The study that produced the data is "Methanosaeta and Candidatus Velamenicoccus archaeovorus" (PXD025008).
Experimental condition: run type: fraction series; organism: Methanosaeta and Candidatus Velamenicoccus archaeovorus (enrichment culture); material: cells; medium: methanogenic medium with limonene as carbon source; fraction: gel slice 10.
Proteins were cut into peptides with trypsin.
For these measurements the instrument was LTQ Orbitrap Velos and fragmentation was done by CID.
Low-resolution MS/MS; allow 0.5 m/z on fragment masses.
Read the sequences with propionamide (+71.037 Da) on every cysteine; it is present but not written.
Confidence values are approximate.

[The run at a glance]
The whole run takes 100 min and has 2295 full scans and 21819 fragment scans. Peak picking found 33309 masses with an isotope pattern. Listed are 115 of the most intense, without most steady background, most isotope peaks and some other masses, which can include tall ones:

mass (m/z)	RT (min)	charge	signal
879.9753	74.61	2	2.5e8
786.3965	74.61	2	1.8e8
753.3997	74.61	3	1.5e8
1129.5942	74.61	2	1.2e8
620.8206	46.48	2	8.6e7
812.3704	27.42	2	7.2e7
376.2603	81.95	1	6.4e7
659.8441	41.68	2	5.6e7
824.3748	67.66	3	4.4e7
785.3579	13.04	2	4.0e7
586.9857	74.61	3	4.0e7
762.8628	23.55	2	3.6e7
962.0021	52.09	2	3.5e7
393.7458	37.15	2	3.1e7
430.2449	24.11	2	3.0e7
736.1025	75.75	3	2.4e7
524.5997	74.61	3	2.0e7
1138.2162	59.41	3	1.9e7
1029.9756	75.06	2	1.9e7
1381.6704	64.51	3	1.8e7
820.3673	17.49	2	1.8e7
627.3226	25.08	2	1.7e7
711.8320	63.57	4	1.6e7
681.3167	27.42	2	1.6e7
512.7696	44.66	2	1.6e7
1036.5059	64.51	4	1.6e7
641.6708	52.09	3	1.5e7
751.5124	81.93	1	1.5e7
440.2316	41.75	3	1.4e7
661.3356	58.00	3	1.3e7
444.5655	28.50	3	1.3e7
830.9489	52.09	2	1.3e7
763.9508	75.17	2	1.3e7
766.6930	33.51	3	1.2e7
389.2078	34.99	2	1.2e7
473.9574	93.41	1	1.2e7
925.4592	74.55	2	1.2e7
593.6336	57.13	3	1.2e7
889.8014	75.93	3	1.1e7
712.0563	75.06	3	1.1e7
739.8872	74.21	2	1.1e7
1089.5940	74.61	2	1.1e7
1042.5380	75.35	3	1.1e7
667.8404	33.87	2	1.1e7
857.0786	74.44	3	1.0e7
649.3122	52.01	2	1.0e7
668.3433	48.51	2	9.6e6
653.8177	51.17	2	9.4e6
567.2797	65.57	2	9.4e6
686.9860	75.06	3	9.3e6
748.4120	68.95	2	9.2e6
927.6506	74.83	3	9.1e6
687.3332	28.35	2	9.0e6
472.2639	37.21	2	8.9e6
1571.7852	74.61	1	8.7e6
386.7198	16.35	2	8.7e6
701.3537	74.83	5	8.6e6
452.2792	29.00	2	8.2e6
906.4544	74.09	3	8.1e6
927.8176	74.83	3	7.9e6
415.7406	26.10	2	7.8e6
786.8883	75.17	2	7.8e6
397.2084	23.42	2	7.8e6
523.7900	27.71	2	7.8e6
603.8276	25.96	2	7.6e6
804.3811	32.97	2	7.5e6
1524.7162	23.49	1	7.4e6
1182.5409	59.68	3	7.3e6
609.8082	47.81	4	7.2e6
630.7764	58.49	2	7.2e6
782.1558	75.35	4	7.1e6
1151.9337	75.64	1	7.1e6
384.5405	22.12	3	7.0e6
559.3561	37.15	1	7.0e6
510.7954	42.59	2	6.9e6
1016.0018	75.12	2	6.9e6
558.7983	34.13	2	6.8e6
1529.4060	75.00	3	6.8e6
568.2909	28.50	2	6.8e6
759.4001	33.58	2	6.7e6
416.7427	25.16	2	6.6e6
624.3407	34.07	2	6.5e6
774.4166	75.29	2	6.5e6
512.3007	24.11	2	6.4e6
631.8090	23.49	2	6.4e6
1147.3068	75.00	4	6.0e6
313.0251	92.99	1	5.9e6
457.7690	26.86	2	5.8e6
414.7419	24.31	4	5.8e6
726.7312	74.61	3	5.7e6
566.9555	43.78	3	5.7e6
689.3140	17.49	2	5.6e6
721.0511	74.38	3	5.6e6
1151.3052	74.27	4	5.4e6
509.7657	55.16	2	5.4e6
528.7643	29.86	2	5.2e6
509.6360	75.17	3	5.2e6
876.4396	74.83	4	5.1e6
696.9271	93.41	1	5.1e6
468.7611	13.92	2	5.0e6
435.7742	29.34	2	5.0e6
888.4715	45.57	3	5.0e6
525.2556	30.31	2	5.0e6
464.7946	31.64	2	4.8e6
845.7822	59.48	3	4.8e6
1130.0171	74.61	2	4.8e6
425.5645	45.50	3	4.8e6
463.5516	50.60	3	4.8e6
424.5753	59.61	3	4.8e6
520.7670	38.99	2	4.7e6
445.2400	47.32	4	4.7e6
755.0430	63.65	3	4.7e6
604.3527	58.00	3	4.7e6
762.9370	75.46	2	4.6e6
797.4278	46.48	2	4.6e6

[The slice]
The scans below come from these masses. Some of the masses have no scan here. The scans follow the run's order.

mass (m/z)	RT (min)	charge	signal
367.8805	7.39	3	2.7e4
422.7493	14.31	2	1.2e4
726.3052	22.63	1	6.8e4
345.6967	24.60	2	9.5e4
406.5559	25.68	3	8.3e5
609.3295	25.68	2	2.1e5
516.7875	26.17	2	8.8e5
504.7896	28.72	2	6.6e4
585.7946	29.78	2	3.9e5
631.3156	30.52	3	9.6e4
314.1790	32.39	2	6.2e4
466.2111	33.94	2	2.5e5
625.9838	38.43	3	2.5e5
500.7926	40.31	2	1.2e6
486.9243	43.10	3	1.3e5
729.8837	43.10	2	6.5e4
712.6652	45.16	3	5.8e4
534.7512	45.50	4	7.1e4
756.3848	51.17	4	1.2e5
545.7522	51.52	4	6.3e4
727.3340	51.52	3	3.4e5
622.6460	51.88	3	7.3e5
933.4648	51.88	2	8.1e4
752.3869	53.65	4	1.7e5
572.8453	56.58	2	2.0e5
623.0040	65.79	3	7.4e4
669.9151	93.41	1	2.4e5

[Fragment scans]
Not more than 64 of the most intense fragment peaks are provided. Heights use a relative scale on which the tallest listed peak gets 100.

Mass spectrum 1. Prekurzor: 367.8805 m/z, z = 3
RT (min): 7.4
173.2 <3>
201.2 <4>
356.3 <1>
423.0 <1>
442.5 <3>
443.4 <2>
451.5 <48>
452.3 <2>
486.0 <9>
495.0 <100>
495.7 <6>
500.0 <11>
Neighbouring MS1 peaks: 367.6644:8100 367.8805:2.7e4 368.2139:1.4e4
Leading candidate: ISGTATKPQAK (0.99)
Annotated peaks:
mz,ion
173.2,a2
451.5,y9(2+)
486.0,y10-H2O(2+)
495.0,y10(2+)

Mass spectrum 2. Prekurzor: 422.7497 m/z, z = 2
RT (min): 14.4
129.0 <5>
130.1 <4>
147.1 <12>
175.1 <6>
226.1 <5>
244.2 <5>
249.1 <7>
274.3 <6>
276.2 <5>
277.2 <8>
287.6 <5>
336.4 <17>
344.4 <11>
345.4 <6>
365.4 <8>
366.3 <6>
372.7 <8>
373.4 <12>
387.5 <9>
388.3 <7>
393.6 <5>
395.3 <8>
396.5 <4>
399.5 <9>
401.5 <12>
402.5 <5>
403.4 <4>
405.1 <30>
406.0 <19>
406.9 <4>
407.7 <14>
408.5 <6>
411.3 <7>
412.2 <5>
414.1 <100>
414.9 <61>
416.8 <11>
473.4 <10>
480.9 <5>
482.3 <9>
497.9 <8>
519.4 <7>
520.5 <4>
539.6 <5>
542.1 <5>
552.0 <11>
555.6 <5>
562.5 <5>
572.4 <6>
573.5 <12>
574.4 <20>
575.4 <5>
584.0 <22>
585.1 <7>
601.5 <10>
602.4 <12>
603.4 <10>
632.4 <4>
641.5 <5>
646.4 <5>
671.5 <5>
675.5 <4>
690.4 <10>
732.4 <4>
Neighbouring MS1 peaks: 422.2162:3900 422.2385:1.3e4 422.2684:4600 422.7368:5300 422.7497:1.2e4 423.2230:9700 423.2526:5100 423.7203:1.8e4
Leading candidate: unidentified

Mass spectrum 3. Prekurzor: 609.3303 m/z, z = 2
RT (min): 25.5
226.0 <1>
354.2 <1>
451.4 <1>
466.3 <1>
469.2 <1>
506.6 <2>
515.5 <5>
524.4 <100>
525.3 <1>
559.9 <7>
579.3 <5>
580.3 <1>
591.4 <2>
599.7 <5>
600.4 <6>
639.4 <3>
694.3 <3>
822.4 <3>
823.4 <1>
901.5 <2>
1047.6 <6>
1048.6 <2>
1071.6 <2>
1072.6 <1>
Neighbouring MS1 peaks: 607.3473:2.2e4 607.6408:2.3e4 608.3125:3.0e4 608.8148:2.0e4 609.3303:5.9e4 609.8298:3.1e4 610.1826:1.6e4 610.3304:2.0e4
Leading candidate: VAPQKDLGFDK (0.99)
Annotated peaks:
mz,ion
466.3,y4
515.5,y9-H2O(2+)
524.4,b5 or y9(2+)
559.9,y10(2+)
579.3,y5
580.3,y5 iso1
600.4,parent-H2O(2+)
639.4,b6
694.3,y6
822.4,y7
823.4,y7 iso1
1047.6,y9
1048.6,y9 iso1
1071.6,b10
1072.6,b10 iso1

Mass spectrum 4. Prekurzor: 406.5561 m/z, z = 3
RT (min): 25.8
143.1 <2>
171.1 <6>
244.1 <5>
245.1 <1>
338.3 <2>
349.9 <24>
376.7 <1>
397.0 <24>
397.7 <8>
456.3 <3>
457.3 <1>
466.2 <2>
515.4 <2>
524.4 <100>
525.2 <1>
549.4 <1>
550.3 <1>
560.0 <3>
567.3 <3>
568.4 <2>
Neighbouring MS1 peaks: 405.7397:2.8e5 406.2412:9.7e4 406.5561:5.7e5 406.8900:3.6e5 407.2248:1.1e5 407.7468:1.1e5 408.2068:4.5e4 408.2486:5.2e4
Leading candidate: VAPQKDLGFDK (0.90)
Annotated peaks:
mz,ion
143.1,a2
171.1,b2
244.1,y2-H2O
349.9,y9(3+)
524.4,y9(2+) or b5
560.0,y10(2+)

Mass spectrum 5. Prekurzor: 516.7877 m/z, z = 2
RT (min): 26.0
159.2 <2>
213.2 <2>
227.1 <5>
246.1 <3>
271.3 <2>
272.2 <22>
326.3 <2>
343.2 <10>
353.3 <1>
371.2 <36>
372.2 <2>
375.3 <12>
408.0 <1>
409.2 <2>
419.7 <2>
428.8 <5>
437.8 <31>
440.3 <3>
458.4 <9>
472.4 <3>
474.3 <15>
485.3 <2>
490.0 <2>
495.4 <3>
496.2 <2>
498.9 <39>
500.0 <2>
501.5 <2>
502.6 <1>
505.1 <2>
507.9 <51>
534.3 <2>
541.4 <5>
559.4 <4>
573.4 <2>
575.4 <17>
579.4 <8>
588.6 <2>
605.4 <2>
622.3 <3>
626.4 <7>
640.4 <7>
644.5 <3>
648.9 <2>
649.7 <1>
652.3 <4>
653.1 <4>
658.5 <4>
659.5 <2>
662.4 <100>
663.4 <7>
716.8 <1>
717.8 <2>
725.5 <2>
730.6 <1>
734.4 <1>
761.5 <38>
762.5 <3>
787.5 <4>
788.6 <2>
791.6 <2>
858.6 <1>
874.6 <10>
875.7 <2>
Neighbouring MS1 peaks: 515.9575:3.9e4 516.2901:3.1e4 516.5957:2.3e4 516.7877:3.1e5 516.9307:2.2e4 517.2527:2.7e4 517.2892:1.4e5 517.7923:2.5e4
Leading candidate: SALVSTVEAR (0.99)
Annotated peaks:
mz,ion
246.1,y2
272.2,b3
343.2,a4
371.2,b4
372.2,b4 iso1
375.3,y3
437.8,y8(2+)
440.3,b5-H2O
458.4,b5
474.3,y4
507.9,parent-H2O(2+)
541.4,b6-H2O
559.4,b6
575.4,y5
640.4,b7-H2O
644.5,y6-H2O
658.5,b7
659.5,b7 iso1
662.4,y6
663.4,y6 iso1
761.5,y7
762.5,y7 iso1
787.5,b8
788.6,b8 iso1
874.6,y8
875.7,y8 iso1

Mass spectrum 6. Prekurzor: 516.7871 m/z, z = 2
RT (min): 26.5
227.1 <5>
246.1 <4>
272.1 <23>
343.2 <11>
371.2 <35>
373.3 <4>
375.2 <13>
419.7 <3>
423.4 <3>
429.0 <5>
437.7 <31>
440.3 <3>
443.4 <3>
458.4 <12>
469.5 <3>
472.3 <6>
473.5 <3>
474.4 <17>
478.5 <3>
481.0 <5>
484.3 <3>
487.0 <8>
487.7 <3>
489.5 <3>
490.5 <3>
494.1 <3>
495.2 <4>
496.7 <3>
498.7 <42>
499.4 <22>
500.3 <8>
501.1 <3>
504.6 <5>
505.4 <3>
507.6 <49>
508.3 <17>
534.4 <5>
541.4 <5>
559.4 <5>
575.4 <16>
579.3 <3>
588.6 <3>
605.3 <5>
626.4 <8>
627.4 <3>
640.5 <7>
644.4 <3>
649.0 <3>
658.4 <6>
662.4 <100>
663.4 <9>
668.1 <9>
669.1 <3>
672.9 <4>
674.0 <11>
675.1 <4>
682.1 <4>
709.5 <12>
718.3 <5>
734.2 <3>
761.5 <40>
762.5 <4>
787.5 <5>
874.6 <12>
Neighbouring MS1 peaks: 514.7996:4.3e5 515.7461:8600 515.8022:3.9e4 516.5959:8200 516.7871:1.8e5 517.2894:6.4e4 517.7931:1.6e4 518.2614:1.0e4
The same precursor as scan 5 and at about the same time. Recurring here: scan 5's y2, y3, y4, y5, y6, y7, y8 and y8(2+).
Leading candidate: SALVSTVEAR (0.99)
Annotated peaks:
mz,ion
246.1,y2
272.1,b3
343.2,a4
371.2,b4
375.2,y3
437.7,y8(2+)
440.3,b5-H2O
458.4,b5
474.4,y4
507.6,parent-H2O(2+)
541.4,b6-H2O
559.4,b6
575.4,y5
640.5,b7-H2O
644.4,y6-H2O
658.4,b7
662.4,y6
663.4,y6 iso1
761.5,y7
762.5,y7 iso1
787.5,b8
874.6,y8

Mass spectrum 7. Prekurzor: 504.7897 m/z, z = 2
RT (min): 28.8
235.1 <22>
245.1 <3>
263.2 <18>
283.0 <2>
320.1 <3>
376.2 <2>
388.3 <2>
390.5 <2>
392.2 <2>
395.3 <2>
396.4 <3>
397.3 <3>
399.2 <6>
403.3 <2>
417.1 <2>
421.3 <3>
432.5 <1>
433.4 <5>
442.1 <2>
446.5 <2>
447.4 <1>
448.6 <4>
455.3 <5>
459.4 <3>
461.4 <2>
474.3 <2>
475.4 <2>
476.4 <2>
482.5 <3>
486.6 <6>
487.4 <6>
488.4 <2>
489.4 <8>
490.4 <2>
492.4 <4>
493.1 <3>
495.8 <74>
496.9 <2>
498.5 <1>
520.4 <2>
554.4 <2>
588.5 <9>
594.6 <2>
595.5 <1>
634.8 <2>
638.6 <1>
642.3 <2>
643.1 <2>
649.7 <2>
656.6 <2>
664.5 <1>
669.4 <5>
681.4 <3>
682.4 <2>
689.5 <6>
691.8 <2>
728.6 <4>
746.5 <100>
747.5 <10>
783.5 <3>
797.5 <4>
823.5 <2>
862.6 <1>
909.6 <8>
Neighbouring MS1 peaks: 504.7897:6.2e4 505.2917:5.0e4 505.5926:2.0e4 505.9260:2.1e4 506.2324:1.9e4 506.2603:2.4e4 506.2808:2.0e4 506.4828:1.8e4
Leading candidate: VYGTVTLGAK (0.99)
Annotated peaks:
mz,ion
235.1,a2
263.2,b2
320.1,b3
388.3,y4
421.3,b4
455.3,y9(2+)
489.4,y5
490.4,y5 iso1
495.8,parent-H2O(2+)
588.5,y6
689.5,y7
728.6,y8-H2O
746.5,y8
747.5,y8 iso1
909.6,y9

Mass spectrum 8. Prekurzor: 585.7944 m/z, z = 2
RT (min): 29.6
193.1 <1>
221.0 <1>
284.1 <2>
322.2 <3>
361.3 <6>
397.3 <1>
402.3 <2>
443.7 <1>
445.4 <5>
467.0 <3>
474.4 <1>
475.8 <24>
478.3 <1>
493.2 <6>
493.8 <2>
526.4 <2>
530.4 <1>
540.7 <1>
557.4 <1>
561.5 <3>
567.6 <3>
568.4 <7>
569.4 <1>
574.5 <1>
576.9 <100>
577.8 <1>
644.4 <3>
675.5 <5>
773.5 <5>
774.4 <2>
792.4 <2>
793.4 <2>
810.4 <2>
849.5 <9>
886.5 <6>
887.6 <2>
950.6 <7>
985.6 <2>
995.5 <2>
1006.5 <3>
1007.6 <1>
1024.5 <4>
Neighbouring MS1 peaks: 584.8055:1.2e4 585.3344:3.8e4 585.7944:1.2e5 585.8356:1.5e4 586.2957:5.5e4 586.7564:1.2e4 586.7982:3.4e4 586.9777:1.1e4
Leading candidate: GYTCNSITIK (0.99)
Annotated peaks:
mz,ion
322.2,b3
361.3,y3
467.0,y8-H2O(2+)
474.4,y4
475.8,y8(2+)
478.3,b4-H2O
561.5,y5
576.9,parent-H2O(2+)
675.5,y6
792.4,b7-H2O
793.4,b7-NH3
810.4,b7
849.5,y7
950.6,y8
1006.5,b9-H2O
1024.5,b9

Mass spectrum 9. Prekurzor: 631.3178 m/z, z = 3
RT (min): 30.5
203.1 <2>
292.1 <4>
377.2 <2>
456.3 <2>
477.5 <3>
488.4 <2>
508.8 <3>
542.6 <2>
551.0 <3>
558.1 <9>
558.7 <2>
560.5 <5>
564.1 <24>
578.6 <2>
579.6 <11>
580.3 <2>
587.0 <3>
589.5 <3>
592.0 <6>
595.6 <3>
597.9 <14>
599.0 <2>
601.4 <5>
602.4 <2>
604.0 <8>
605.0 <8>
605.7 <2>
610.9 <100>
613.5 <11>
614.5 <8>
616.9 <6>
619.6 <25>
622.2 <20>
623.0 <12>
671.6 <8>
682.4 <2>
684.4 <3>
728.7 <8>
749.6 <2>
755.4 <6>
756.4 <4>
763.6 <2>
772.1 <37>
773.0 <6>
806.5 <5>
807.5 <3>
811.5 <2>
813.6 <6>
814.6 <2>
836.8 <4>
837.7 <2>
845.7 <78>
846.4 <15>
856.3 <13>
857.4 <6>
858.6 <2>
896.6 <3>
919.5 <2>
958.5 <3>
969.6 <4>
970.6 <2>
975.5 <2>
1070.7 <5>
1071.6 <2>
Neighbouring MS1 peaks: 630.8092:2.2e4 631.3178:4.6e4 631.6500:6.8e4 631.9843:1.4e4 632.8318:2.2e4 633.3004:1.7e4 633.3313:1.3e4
Leading candidate: TTM[Oxidation]SNALGFGGHNATVVAK (0.99)
Annotated peaks:
mz,ion
203.1,b2
477.5,y10(2+)
558.1,y17-H2O(3+)
564.1,y17(3+)
579.6,y12(2+)
597.9,y18(3+)
622.2,b6
671.6,y14(2+)
684.4,y7-H2O
728.7,y15(2+)
772.1,y16(2+)
845.7,y17(2+)

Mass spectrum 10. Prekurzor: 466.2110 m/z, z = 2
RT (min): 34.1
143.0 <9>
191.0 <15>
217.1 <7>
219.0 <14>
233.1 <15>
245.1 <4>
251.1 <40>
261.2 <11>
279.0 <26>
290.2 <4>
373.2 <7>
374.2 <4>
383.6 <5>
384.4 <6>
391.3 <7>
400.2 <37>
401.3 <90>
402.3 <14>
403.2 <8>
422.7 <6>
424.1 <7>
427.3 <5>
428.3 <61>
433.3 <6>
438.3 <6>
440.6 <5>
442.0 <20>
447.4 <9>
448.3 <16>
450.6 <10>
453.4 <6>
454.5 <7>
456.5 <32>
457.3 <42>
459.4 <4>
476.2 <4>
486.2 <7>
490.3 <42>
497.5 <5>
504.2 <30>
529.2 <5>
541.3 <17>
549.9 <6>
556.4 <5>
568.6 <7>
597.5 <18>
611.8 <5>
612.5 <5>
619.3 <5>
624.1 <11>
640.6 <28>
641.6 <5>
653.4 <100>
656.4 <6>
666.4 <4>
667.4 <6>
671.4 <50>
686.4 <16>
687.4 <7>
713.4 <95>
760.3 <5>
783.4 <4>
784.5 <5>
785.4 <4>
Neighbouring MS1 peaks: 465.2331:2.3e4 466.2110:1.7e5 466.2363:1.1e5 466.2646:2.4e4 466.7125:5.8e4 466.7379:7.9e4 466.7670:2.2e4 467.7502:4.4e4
Leading candidate: DYYSLDR (0.50)
Annotated peaks:
mz,ion
251.1,a2
261.2,b2-H2O
279.0,b2
290.2,y2
424.1,b3-H2O
442.0,b3
457.3,parent-H2O(2+)
490.3,y4
529.2,b4
624.1,b5-H2O
653.4,y5

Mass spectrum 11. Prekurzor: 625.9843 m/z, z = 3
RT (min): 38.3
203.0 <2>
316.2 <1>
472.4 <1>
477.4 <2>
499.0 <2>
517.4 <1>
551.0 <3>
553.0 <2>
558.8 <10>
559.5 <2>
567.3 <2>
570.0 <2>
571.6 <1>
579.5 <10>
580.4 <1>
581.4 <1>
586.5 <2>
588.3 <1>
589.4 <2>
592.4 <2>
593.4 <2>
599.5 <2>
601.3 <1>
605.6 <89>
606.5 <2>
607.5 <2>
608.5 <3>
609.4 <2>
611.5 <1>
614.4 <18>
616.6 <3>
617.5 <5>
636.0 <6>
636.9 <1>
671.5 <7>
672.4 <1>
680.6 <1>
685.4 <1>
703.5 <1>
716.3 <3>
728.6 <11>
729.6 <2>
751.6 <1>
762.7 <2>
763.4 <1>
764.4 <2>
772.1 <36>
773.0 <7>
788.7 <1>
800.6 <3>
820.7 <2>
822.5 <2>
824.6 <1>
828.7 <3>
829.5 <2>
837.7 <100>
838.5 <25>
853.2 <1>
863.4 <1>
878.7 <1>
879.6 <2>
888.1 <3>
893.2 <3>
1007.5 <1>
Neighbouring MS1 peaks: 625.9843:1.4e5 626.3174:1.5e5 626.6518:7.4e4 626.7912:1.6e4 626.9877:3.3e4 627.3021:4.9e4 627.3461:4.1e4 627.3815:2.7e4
Compared with scan 9, this peptide measures about 16.00 Da lighter. Recurring here: that scan's b2, y10(2+), y12(2+), y15(2+) and y16(2+). Moved by the same mass, divided by the ion's charge: scan 9's y17(2+) to 837.7, y17(3+) to 558.8, y18(3+) to 592.4.
Leading candidate: TTMSNALGFGGHNATVVAK (0.99)
Annotated peaks:
mz,ion
203.0,b2
477.4,y10(2+)
551.0,y11(2+)
558.8,y17(3+)
579.5,y12(2+)
592.4,y18(3+)
728.6,y15(2+)
772.1,y16(2+)
837.7,y17(2+)
888.1,y18(2+)

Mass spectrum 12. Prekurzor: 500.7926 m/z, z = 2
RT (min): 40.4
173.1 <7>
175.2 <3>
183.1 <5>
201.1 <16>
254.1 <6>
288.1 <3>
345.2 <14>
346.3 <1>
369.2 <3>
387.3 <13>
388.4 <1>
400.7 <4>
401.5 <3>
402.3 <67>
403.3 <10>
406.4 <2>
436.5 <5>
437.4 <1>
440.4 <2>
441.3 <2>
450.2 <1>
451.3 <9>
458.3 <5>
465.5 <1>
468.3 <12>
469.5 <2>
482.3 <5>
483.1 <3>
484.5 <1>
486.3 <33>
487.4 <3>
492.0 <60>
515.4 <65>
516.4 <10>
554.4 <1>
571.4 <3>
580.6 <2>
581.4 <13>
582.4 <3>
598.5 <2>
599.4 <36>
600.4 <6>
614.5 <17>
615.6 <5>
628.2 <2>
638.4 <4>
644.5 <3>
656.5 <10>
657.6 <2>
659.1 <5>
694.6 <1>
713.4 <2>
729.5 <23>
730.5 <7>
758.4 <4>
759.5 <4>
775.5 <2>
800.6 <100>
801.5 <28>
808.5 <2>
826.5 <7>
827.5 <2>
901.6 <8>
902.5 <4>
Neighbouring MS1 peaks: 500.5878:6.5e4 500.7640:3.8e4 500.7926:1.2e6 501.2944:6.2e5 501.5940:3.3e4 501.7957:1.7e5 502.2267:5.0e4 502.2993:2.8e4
Leading candidate: VTADVLGGIR (0.99)
Annotated peaks:
mz,ion
173.1,a2
175.2,y1
201.1,b2
254.1,b3-H2O
288.1,y2
345.2,y3
369.2,b4-H2O
387.3,b4
388.4,b4 iso1
402.3,y4
403.3,y4 iso1
451.3,y9(2+)
458.3,a5
468.3,b5-H2O
486.3,b5
487.4,b5 iso1
492.0,parent-H2O(2+)
515.4,y5
516.4,y5 iso1
571.4,a6
581.4,b6-H2O
582.4,b6-H2O iso1
599.4,b6
600.4,b6 iso1
614.5,y6
615.6,y6 iso1
638.4,b7-H2O
656.5,b7
657.6,b7 iso1
713.4,b8
729.5,y7
730.5,y7 iso1
800.6,y8
801.5,y8 iso1
826.5,b9
827.5,b9 iso1
901.6,y9
902.5,y9 iso1

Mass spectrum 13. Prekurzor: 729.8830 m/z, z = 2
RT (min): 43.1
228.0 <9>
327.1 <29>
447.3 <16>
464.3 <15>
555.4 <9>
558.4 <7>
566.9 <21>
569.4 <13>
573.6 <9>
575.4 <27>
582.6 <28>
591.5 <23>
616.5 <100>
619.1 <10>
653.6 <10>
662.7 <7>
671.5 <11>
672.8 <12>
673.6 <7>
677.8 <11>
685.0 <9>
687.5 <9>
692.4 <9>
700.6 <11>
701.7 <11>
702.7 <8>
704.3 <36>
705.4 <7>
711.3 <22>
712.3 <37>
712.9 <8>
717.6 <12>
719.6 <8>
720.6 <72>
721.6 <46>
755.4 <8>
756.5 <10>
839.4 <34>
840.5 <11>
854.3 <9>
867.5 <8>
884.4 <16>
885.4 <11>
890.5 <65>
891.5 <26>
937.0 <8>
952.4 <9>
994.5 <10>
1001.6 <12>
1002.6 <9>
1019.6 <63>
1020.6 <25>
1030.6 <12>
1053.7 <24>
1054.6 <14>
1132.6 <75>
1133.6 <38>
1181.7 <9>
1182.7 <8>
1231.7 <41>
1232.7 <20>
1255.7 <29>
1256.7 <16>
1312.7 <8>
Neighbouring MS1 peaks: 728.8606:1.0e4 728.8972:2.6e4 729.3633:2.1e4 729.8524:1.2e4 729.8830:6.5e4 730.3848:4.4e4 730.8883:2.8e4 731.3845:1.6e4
Leading candidate: NIVLEWEKNEGK (0.99)
Annotated peaks:
mz,ion
327.1,b3
447.3,y4
566.9,y9(2+)
569.4,b5
575.4,y5
616.5,y10(2+)
704.3,y6
705.4,y6 iso1
720.6,parent-H2O(2+)
755.4,b6
867.5,b7-NH3
884.4,b7
885.4,b7 iso1
890.5,y7
891.5,y7 iso1
994.5,b8-H2O
1019.6,y8
1020.6,y8 iso1
1132.6,y9
1133.6,y9 iso1
1231.7,y10
1232.7,y10 iso1
1255.7,b10
1256.7,b10 iso1
1312.7,b11

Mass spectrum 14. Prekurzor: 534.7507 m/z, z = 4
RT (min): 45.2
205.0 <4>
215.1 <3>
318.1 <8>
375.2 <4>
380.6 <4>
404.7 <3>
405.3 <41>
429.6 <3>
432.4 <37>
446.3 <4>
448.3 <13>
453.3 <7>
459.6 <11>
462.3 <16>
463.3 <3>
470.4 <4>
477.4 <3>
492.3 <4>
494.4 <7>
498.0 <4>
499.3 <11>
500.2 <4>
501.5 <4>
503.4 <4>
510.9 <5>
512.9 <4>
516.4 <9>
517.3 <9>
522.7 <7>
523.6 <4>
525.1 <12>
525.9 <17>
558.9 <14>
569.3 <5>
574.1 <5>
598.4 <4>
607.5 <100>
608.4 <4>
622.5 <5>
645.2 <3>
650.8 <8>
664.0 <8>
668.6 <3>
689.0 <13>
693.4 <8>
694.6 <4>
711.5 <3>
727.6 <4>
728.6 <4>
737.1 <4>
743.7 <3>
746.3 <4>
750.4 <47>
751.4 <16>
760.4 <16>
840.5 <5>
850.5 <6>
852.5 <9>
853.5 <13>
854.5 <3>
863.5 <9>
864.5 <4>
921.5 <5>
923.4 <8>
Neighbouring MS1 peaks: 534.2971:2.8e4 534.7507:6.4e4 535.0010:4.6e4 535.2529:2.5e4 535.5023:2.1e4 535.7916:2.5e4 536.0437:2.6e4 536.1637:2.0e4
Leading candidate: DAKGESGDYPEEVRDAIER (0.99)
Annotated peaks:
mz,ion
405.3,y10(3+)
459.6,y11(3+)
462.3,b9(2+)
470.4,y4-H2O
558.9,y9(2+)
607.5,y10(2+)
645.2,b7
650.8,y17(3+)
689.0,y11(2+)
760.4,b8
840.5,y7-H2O
923.4,b9

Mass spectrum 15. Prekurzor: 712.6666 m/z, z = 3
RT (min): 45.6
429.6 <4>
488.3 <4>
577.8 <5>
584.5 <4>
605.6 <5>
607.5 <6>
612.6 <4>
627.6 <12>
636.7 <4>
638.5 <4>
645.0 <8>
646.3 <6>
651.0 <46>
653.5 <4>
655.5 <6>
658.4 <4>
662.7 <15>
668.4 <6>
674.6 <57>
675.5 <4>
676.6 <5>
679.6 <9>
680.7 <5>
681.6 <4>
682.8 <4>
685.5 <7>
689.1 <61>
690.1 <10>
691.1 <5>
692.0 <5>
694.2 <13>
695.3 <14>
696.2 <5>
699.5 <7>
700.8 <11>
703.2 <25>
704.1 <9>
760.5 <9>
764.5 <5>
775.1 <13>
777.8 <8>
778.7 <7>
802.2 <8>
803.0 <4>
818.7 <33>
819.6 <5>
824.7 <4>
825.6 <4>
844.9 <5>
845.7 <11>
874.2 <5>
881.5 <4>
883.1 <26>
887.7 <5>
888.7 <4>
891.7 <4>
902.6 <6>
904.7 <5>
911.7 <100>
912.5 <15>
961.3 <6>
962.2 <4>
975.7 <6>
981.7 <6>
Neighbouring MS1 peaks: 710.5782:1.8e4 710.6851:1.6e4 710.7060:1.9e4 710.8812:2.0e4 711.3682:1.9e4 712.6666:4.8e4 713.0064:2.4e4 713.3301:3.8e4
Same neutral mass as scan 14, at another charge and at about the same time. The peaks in common include that scan's b8, y11(2+) and y17(3+).
Leading candidate: DAKGESGDYPEEVRDAIER (0.99)
Annotated peaks:
mz,ion
488.3,y4
651.0,y17(3+)
674.6,y18(3+)
689.1,y11(2+)
760.5,b8
775.1,y13(2+)
818.7,y14(2+)
883.1,y15(2+)
911.7,y16(2+)

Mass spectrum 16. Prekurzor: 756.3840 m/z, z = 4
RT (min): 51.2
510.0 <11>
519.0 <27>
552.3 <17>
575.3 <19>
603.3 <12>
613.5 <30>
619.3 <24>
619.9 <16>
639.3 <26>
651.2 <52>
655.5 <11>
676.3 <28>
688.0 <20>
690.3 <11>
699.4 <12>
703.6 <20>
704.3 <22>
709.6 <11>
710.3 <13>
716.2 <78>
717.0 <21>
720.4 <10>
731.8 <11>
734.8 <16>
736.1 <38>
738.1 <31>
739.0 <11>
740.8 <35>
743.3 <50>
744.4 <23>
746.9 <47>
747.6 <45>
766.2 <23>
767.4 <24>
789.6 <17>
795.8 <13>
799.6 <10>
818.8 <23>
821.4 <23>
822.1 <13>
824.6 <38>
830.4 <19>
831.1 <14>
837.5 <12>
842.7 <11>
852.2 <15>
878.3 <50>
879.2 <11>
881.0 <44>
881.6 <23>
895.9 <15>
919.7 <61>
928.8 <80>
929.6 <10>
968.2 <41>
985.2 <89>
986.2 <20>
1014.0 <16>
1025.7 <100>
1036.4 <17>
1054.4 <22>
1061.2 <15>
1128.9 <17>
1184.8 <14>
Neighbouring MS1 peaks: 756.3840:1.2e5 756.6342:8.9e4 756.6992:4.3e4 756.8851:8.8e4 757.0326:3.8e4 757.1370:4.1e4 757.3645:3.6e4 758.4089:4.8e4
Leading candidate: RLQEQLSESIKPTMITIGTEQSTEM[Oxidation]R (0.90)
Annotated peaks:
mz,ion
552.3,y4
639.3,y5
655.5,b5
767.4,y6
821.4,b14(2+)
824.6,b22(3+)
837.5,b7-H2O
878.3,b15(2+)
919.7,y16(2+) or b16-H2O(2+)
928.8,b16(2+)
985.2,b17(2+)
1036.4,y9-H2O
1054.4,y9
1128.9,b20(2+)
1184.8,y21(2+) or b10

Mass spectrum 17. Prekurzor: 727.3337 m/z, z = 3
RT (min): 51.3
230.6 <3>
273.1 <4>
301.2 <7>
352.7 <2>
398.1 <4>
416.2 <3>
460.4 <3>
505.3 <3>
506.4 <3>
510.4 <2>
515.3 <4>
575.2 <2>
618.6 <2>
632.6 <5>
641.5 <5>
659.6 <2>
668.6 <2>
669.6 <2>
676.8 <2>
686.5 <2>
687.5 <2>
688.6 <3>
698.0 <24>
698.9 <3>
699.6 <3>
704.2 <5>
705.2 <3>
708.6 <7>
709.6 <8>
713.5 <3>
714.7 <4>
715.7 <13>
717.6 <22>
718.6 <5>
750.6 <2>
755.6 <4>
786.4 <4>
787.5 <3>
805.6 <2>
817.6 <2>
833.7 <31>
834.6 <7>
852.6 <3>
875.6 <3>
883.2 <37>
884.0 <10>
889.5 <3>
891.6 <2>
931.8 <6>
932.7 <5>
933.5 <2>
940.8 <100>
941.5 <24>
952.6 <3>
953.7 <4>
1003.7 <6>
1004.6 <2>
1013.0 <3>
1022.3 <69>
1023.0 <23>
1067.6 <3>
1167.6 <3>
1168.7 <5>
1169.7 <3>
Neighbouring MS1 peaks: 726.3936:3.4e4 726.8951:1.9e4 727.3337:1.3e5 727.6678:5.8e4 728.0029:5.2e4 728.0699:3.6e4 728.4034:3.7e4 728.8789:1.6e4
Leading candidate: HYDVGVDFVEISDEDRER (0.99)
Annotated peaks:
mz,ion
273.1,a2
301.2,b2
398.1,b3-H2O
416.2,b3
460.4,y3
515.3,b4
698.0,y11(2+)
755.6,y12(2+)
786.4,b7
833.7,y14(2+)
883.2,y15(2+)
940.8,y16(2+)
1022.3,y17(2+)

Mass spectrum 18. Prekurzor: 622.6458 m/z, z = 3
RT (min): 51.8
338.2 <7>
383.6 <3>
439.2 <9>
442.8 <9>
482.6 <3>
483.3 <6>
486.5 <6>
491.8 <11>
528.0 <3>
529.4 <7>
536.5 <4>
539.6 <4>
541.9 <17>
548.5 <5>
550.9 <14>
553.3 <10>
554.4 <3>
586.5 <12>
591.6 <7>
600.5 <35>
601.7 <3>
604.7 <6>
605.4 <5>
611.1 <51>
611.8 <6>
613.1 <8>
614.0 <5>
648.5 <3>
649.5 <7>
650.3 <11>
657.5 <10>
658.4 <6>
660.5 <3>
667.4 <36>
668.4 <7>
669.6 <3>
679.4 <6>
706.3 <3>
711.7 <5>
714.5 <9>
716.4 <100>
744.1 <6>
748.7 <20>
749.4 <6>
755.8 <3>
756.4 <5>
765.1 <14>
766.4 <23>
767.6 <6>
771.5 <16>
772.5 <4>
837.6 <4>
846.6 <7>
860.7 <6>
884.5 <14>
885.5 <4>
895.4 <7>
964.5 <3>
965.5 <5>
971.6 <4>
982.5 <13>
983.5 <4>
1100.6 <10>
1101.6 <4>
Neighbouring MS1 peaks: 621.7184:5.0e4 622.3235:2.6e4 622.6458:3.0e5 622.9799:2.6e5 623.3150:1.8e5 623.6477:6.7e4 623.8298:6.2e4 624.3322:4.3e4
Leading candidate: KDEGVELLSEVNNTYR (0.99)
Annotated peaks:
mz,ion
338.2,y2
439.2,y3
442.8,b8(2+)
486.5,b9(2+)
491.8,y8(2+)
529.4,b5
541.9,b10-H2O(2+)
548.5,y9(2+)
550.9,b10(2+)
553.3,y4
554.4,y4 iso1
600.5,b11(2+)
650.3,y5-NH3
657.5,b12(2+)
667.4,y5
668.4,y5 iso1
714.5,b13(2+)
765.1,b14(2+)
766.4,y6
767.6,y6 iso1
771.5,b7
772.5,b7 iso1
846.6,b15(2+)
884.5,b8
885.5,b8 iso1
895.4,y7
964.5,y8-H2O
965.5,y8-NH3
971.6,b9
982.5,y8
983.5,y8 iso1
1100.6,b10
1101.6,b10 iso1

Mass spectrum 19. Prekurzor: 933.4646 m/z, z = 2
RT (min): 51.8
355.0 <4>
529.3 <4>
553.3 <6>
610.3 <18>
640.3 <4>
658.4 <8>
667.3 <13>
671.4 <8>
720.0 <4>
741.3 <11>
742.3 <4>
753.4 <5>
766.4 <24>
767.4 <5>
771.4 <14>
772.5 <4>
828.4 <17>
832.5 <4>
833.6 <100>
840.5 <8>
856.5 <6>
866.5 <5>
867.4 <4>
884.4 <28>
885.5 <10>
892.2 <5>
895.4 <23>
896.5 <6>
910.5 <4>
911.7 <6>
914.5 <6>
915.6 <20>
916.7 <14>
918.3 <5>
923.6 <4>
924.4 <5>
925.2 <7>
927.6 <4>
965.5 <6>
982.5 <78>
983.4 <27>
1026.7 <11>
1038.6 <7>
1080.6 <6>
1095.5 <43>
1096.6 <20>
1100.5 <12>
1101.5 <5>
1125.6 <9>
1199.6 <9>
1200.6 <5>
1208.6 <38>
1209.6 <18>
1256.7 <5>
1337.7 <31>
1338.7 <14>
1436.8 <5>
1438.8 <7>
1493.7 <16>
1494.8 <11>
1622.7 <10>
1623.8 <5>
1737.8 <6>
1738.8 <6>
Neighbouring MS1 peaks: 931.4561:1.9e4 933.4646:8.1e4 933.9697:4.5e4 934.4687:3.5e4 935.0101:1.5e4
Same neutral mass as scan 18, in a different charge state and at about the same time. Shared peaks include scan 18's b7, b8, b10, y4, y5, y6, y7 and y8.
Leading candidate: KDEGVELLSEVNNTYR (0.99)
Annotated peaks:
mz,ion
355.0,b3-H2O
529.3,b5
553.3,y4
640.3,b6-H2O
658.4,b6
667.3,y5
753.4,b7-H2O
766.4,y6
767.4,y6 iso1
771.4,b7
772.5,b7 iso1
856.5,a8
866.5,b8-H2O
884.4,b8
885.5,b8 iso1
895.4,y7
896.5,y7 iso1
924.4,parent-H2O(2+)
965.5,y8-NH3
982.5,y8
983.4,y8 iso1
1095.5,y9
1096.6,y9 iso1
1100.5,b10
1101.5,b10 iso1
1199.6,b11
1200.6,b11 iso1
1208.6,y10
1209.6,y10 iso1
1337.7,y11
1338.7,y11 iso1
1436.8,y12
1493.7,y13
1494.8,y13 iso1
1622.7,y14
1623.8,y14 iso1
1737.8,y15
1738.8,y15 iso1

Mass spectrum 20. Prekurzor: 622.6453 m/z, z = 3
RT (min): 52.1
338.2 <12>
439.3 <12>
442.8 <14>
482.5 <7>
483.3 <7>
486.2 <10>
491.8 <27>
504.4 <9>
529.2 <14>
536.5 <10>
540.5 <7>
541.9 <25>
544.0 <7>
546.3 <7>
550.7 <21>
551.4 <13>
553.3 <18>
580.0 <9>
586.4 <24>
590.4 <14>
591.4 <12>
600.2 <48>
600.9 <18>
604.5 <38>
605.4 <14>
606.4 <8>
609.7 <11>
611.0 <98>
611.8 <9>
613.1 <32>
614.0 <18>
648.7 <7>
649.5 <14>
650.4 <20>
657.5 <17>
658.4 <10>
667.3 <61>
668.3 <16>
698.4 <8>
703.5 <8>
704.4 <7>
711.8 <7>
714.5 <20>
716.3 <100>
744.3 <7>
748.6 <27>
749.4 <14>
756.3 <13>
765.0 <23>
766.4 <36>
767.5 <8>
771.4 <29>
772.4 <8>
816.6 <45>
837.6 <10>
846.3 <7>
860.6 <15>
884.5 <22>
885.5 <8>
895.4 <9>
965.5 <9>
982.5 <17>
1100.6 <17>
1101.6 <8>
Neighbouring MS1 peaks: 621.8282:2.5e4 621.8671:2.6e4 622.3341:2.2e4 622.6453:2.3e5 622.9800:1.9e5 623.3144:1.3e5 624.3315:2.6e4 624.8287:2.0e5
Same neutral mass as scan 19, at another charge and at about the same time. Shared peaks include that scan's b7, b8, b10, y4, y5, y6, y7 and y8.
Leading candidate: KDEGVELLSEVNNTYR (0.99)
Annotated peaks:
mz,ion
338.2,y2
439.3,y3
442.8,b8(2+)
486.2,b9(2+)
491.8,y8(2+)
529.2,b5
541.9,b10-H2O(2+)
550.7,b10(2+)
553.3,y4
600.2,b11(2+)
604.5,y10(2+)
657.5,b12(2+)
667.3,y5
668.3,y5 iso1
714.5,b13(2+)
765.0,b14(2+)
766.4,y6
767.5,y6 iso1
771.4,b7
772.4,b7 iso1
837.6,b15-H2O(2+)
846.3,b15(2+)
884.5,b8
885.5,b8 iso1
895.4,y7
982.5,y8
1100.6,b10
1101.6,b10 iso1

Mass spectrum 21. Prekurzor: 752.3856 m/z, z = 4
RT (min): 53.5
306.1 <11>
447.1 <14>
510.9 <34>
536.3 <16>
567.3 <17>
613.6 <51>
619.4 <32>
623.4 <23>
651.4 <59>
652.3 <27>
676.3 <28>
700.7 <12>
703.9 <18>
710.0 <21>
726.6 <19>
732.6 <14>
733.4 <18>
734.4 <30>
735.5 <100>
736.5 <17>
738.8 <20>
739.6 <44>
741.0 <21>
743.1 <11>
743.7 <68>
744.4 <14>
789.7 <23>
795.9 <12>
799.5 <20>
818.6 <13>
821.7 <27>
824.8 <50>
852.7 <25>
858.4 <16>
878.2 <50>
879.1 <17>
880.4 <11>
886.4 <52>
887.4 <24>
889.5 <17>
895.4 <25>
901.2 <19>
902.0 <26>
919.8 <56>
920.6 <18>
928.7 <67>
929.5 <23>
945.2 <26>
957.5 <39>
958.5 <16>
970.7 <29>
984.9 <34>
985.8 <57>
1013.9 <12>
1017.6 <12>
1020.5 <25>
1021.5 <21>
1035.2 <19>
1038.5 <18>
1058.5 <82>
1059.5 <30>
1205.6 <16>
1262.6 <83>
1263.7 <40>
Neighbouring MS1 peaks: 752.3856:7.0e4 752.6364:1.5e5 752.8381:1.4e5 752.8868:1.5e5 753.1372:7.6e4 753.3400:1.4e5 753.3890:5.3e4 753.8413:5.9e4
Against scan 16, the neutral mass is about 15.99 Da lighter. Shared peaks include that scan's b14(2+), b15(2+), b16(2+), b17(2+) and b22(3+). Moved by the same mass: scan 16's y4 to 536.3, y5 to 623.4, y9 to 1038.5.
Leading candidate: RLQEQLSESIKPTMITIGTEQSTEMR (0.99)
Annotated peaks:
mz,ion
306.1,y2
536.3,y4
619.4,b16(3+)
623.4,y5
676.3,b18(3+)
710.0,b19(3+)
799.5,y14(2+)
821.7,b14(2+)
824.8,b22(3+)
858.4,b23(3+)
878.2,b15(2+)
880.4,y7
928.7,b16(2+)
984.9,b17(2+)
1013.9,b18(2+)
1020.5,y9-H2O
1038.5,y9

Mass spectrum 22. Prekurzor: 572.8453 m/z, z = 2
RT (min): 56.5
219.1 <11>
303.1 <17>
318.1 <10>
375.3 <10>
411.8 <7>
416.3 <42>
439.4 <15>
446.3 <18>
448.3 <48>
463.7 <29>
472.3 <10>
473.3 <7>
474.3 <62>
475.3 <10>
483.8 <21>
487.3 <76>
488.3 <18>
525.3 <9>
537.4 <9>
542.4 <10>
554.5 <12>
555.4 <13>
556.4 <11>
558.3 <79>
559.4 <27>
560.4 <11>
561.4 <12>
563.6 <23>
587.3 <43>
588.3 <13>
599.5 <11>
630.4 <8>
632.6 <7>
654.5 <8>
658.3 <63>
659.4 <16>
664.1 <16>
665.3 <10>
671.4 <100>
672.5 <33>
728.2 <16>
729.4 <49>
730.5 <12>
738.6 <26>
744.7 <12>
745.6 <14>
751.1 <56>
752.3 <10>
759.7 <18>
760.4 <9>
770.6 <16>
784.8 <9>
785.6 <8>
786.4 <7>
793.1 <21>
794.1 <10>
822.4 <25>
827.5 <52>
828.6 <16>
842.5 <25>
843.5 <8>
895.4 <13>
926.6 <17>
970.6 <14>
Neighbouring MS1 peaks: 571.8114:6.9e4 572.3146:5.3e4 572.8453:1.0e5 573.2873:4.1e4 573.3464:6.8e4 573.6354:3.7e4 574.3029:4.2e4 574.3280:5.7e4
Leading candidate: AFVGVLAAIQR (0.99)
Annotated peaks:
mz,ion
219.1,b2
303.1,y2
318.1,b3
375.3,b4
416.3,y3
446.3,a5
474.3,b5
475.3,b5 iso1
487.3,y4
488.3,y4 iso1
537.4,y10(2+)
558.3,y5
559.4,y5 iso1
587.3,b6
588.3,b6 iso1
630.4,a7
654.5,y6-NH3
658.3,b7
659.4,b7 iso1
671.4,y6
672.5,y6 iso1
729.4,b8
730.5,b8 iso1
770.6,y7
827.5,y8
828.6,y8 iso1
842.5,b9
843.5,b9 iso1
926.6,y9
970.6,b10

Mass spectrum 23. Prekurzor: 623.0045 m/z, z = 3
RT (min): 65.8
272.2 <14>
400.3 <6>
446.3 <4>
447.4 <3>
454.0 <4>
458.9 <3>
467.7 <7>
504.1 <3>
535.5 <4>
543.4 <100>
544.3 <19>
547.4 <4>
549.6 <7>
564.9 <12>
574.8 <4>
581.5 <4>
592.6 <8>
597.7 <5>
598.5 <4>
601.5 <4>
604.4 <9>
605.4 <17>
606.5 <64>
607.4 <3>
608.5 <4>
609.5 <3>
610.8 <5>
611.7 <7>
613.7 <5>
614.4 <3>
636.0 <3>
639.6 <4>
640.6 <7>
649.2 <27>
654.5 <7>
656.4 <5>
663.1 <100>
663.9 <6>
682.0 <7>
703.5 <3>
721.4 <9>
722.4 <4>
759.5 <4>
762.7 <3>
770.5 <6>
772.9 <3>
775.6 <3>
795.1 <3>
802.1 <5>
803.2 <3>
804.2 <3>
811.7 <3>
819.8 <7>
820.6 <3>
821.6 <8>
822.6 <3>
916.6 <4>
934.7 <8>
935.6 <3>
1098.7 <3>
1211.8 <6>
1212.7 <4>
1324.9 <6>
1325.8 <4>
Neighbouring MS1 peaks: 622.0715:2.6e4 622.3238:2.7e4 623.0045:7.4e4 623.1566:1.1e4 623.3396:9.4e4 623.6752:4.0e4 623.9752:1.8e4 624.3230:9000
Leading candidate: IWVHWVIYNIPAEAR (0.99)
Annotated peaks:
mz,ion
272.2,y5(2+) or a2
446.3,y4
543.4,y5
544.3,y5 iso1
549.6,b8(2+)
606.5,b9(2+)
656.4,y6
663.1,b10(2+)
770.5,y7
811.7,b13(2+)
821.6,b6
822.6,b6 iso1
934.7,b7
935.6,b7 iso1
1211.8,b9
1212.7,b9 iso1
1324.9,b10
1325.8,b10 iso1

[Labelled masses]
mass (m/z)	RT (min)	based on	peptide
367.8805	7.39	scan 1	ISGTATKPQAK
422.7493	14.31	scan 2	not assigned
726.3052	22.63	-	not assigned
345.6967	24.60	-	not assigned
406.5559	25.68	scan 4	VAPQKDLGFDK
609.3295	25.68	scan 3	VAPQKDLGFDK
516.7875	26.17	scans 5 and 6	SALVSTVEAR
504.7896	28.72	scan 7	VYGTVTLGAK
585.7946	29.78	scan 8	GYTCNSITIK
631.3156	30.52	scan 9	TTM[Oxidation]SNALGFGGHNATVVAK
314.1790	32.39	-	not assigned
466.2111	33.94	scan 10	DYYSLDR (only a guess)
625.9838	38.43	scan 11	TTMSNALGFGGHNATVVAK
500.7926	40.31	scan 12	VTADVLGGIR
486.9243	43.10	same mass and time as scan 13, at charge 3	NIVLEWEKNEGK
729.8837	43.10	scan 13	NIVLEWEKNEGK
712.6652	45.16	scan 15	DAKGESGDYPEEVRDAIER
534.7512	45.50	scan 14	DAKGESGDYPEEVRDAIER
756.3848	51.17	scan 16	RLQEQLSESIKPTMITIGTEQSTEM[Oxidation]R
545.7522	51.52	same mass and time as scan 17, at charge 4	HYDVGVDFVEISDEDRER
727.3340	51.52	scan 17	HYDVGVDFVEISDEDRER
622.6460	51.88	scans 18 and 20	KDEGVELLSEVNNTYR
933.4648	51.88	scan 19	KDEGVELLSEVNNTYR
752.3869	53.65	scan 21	RLQEQLSESIKPTMITIGTEQSTEMR
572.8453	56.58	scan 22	AFVGVLAAIQR
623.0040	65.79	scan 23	IWVHWVIYNIPAEAR
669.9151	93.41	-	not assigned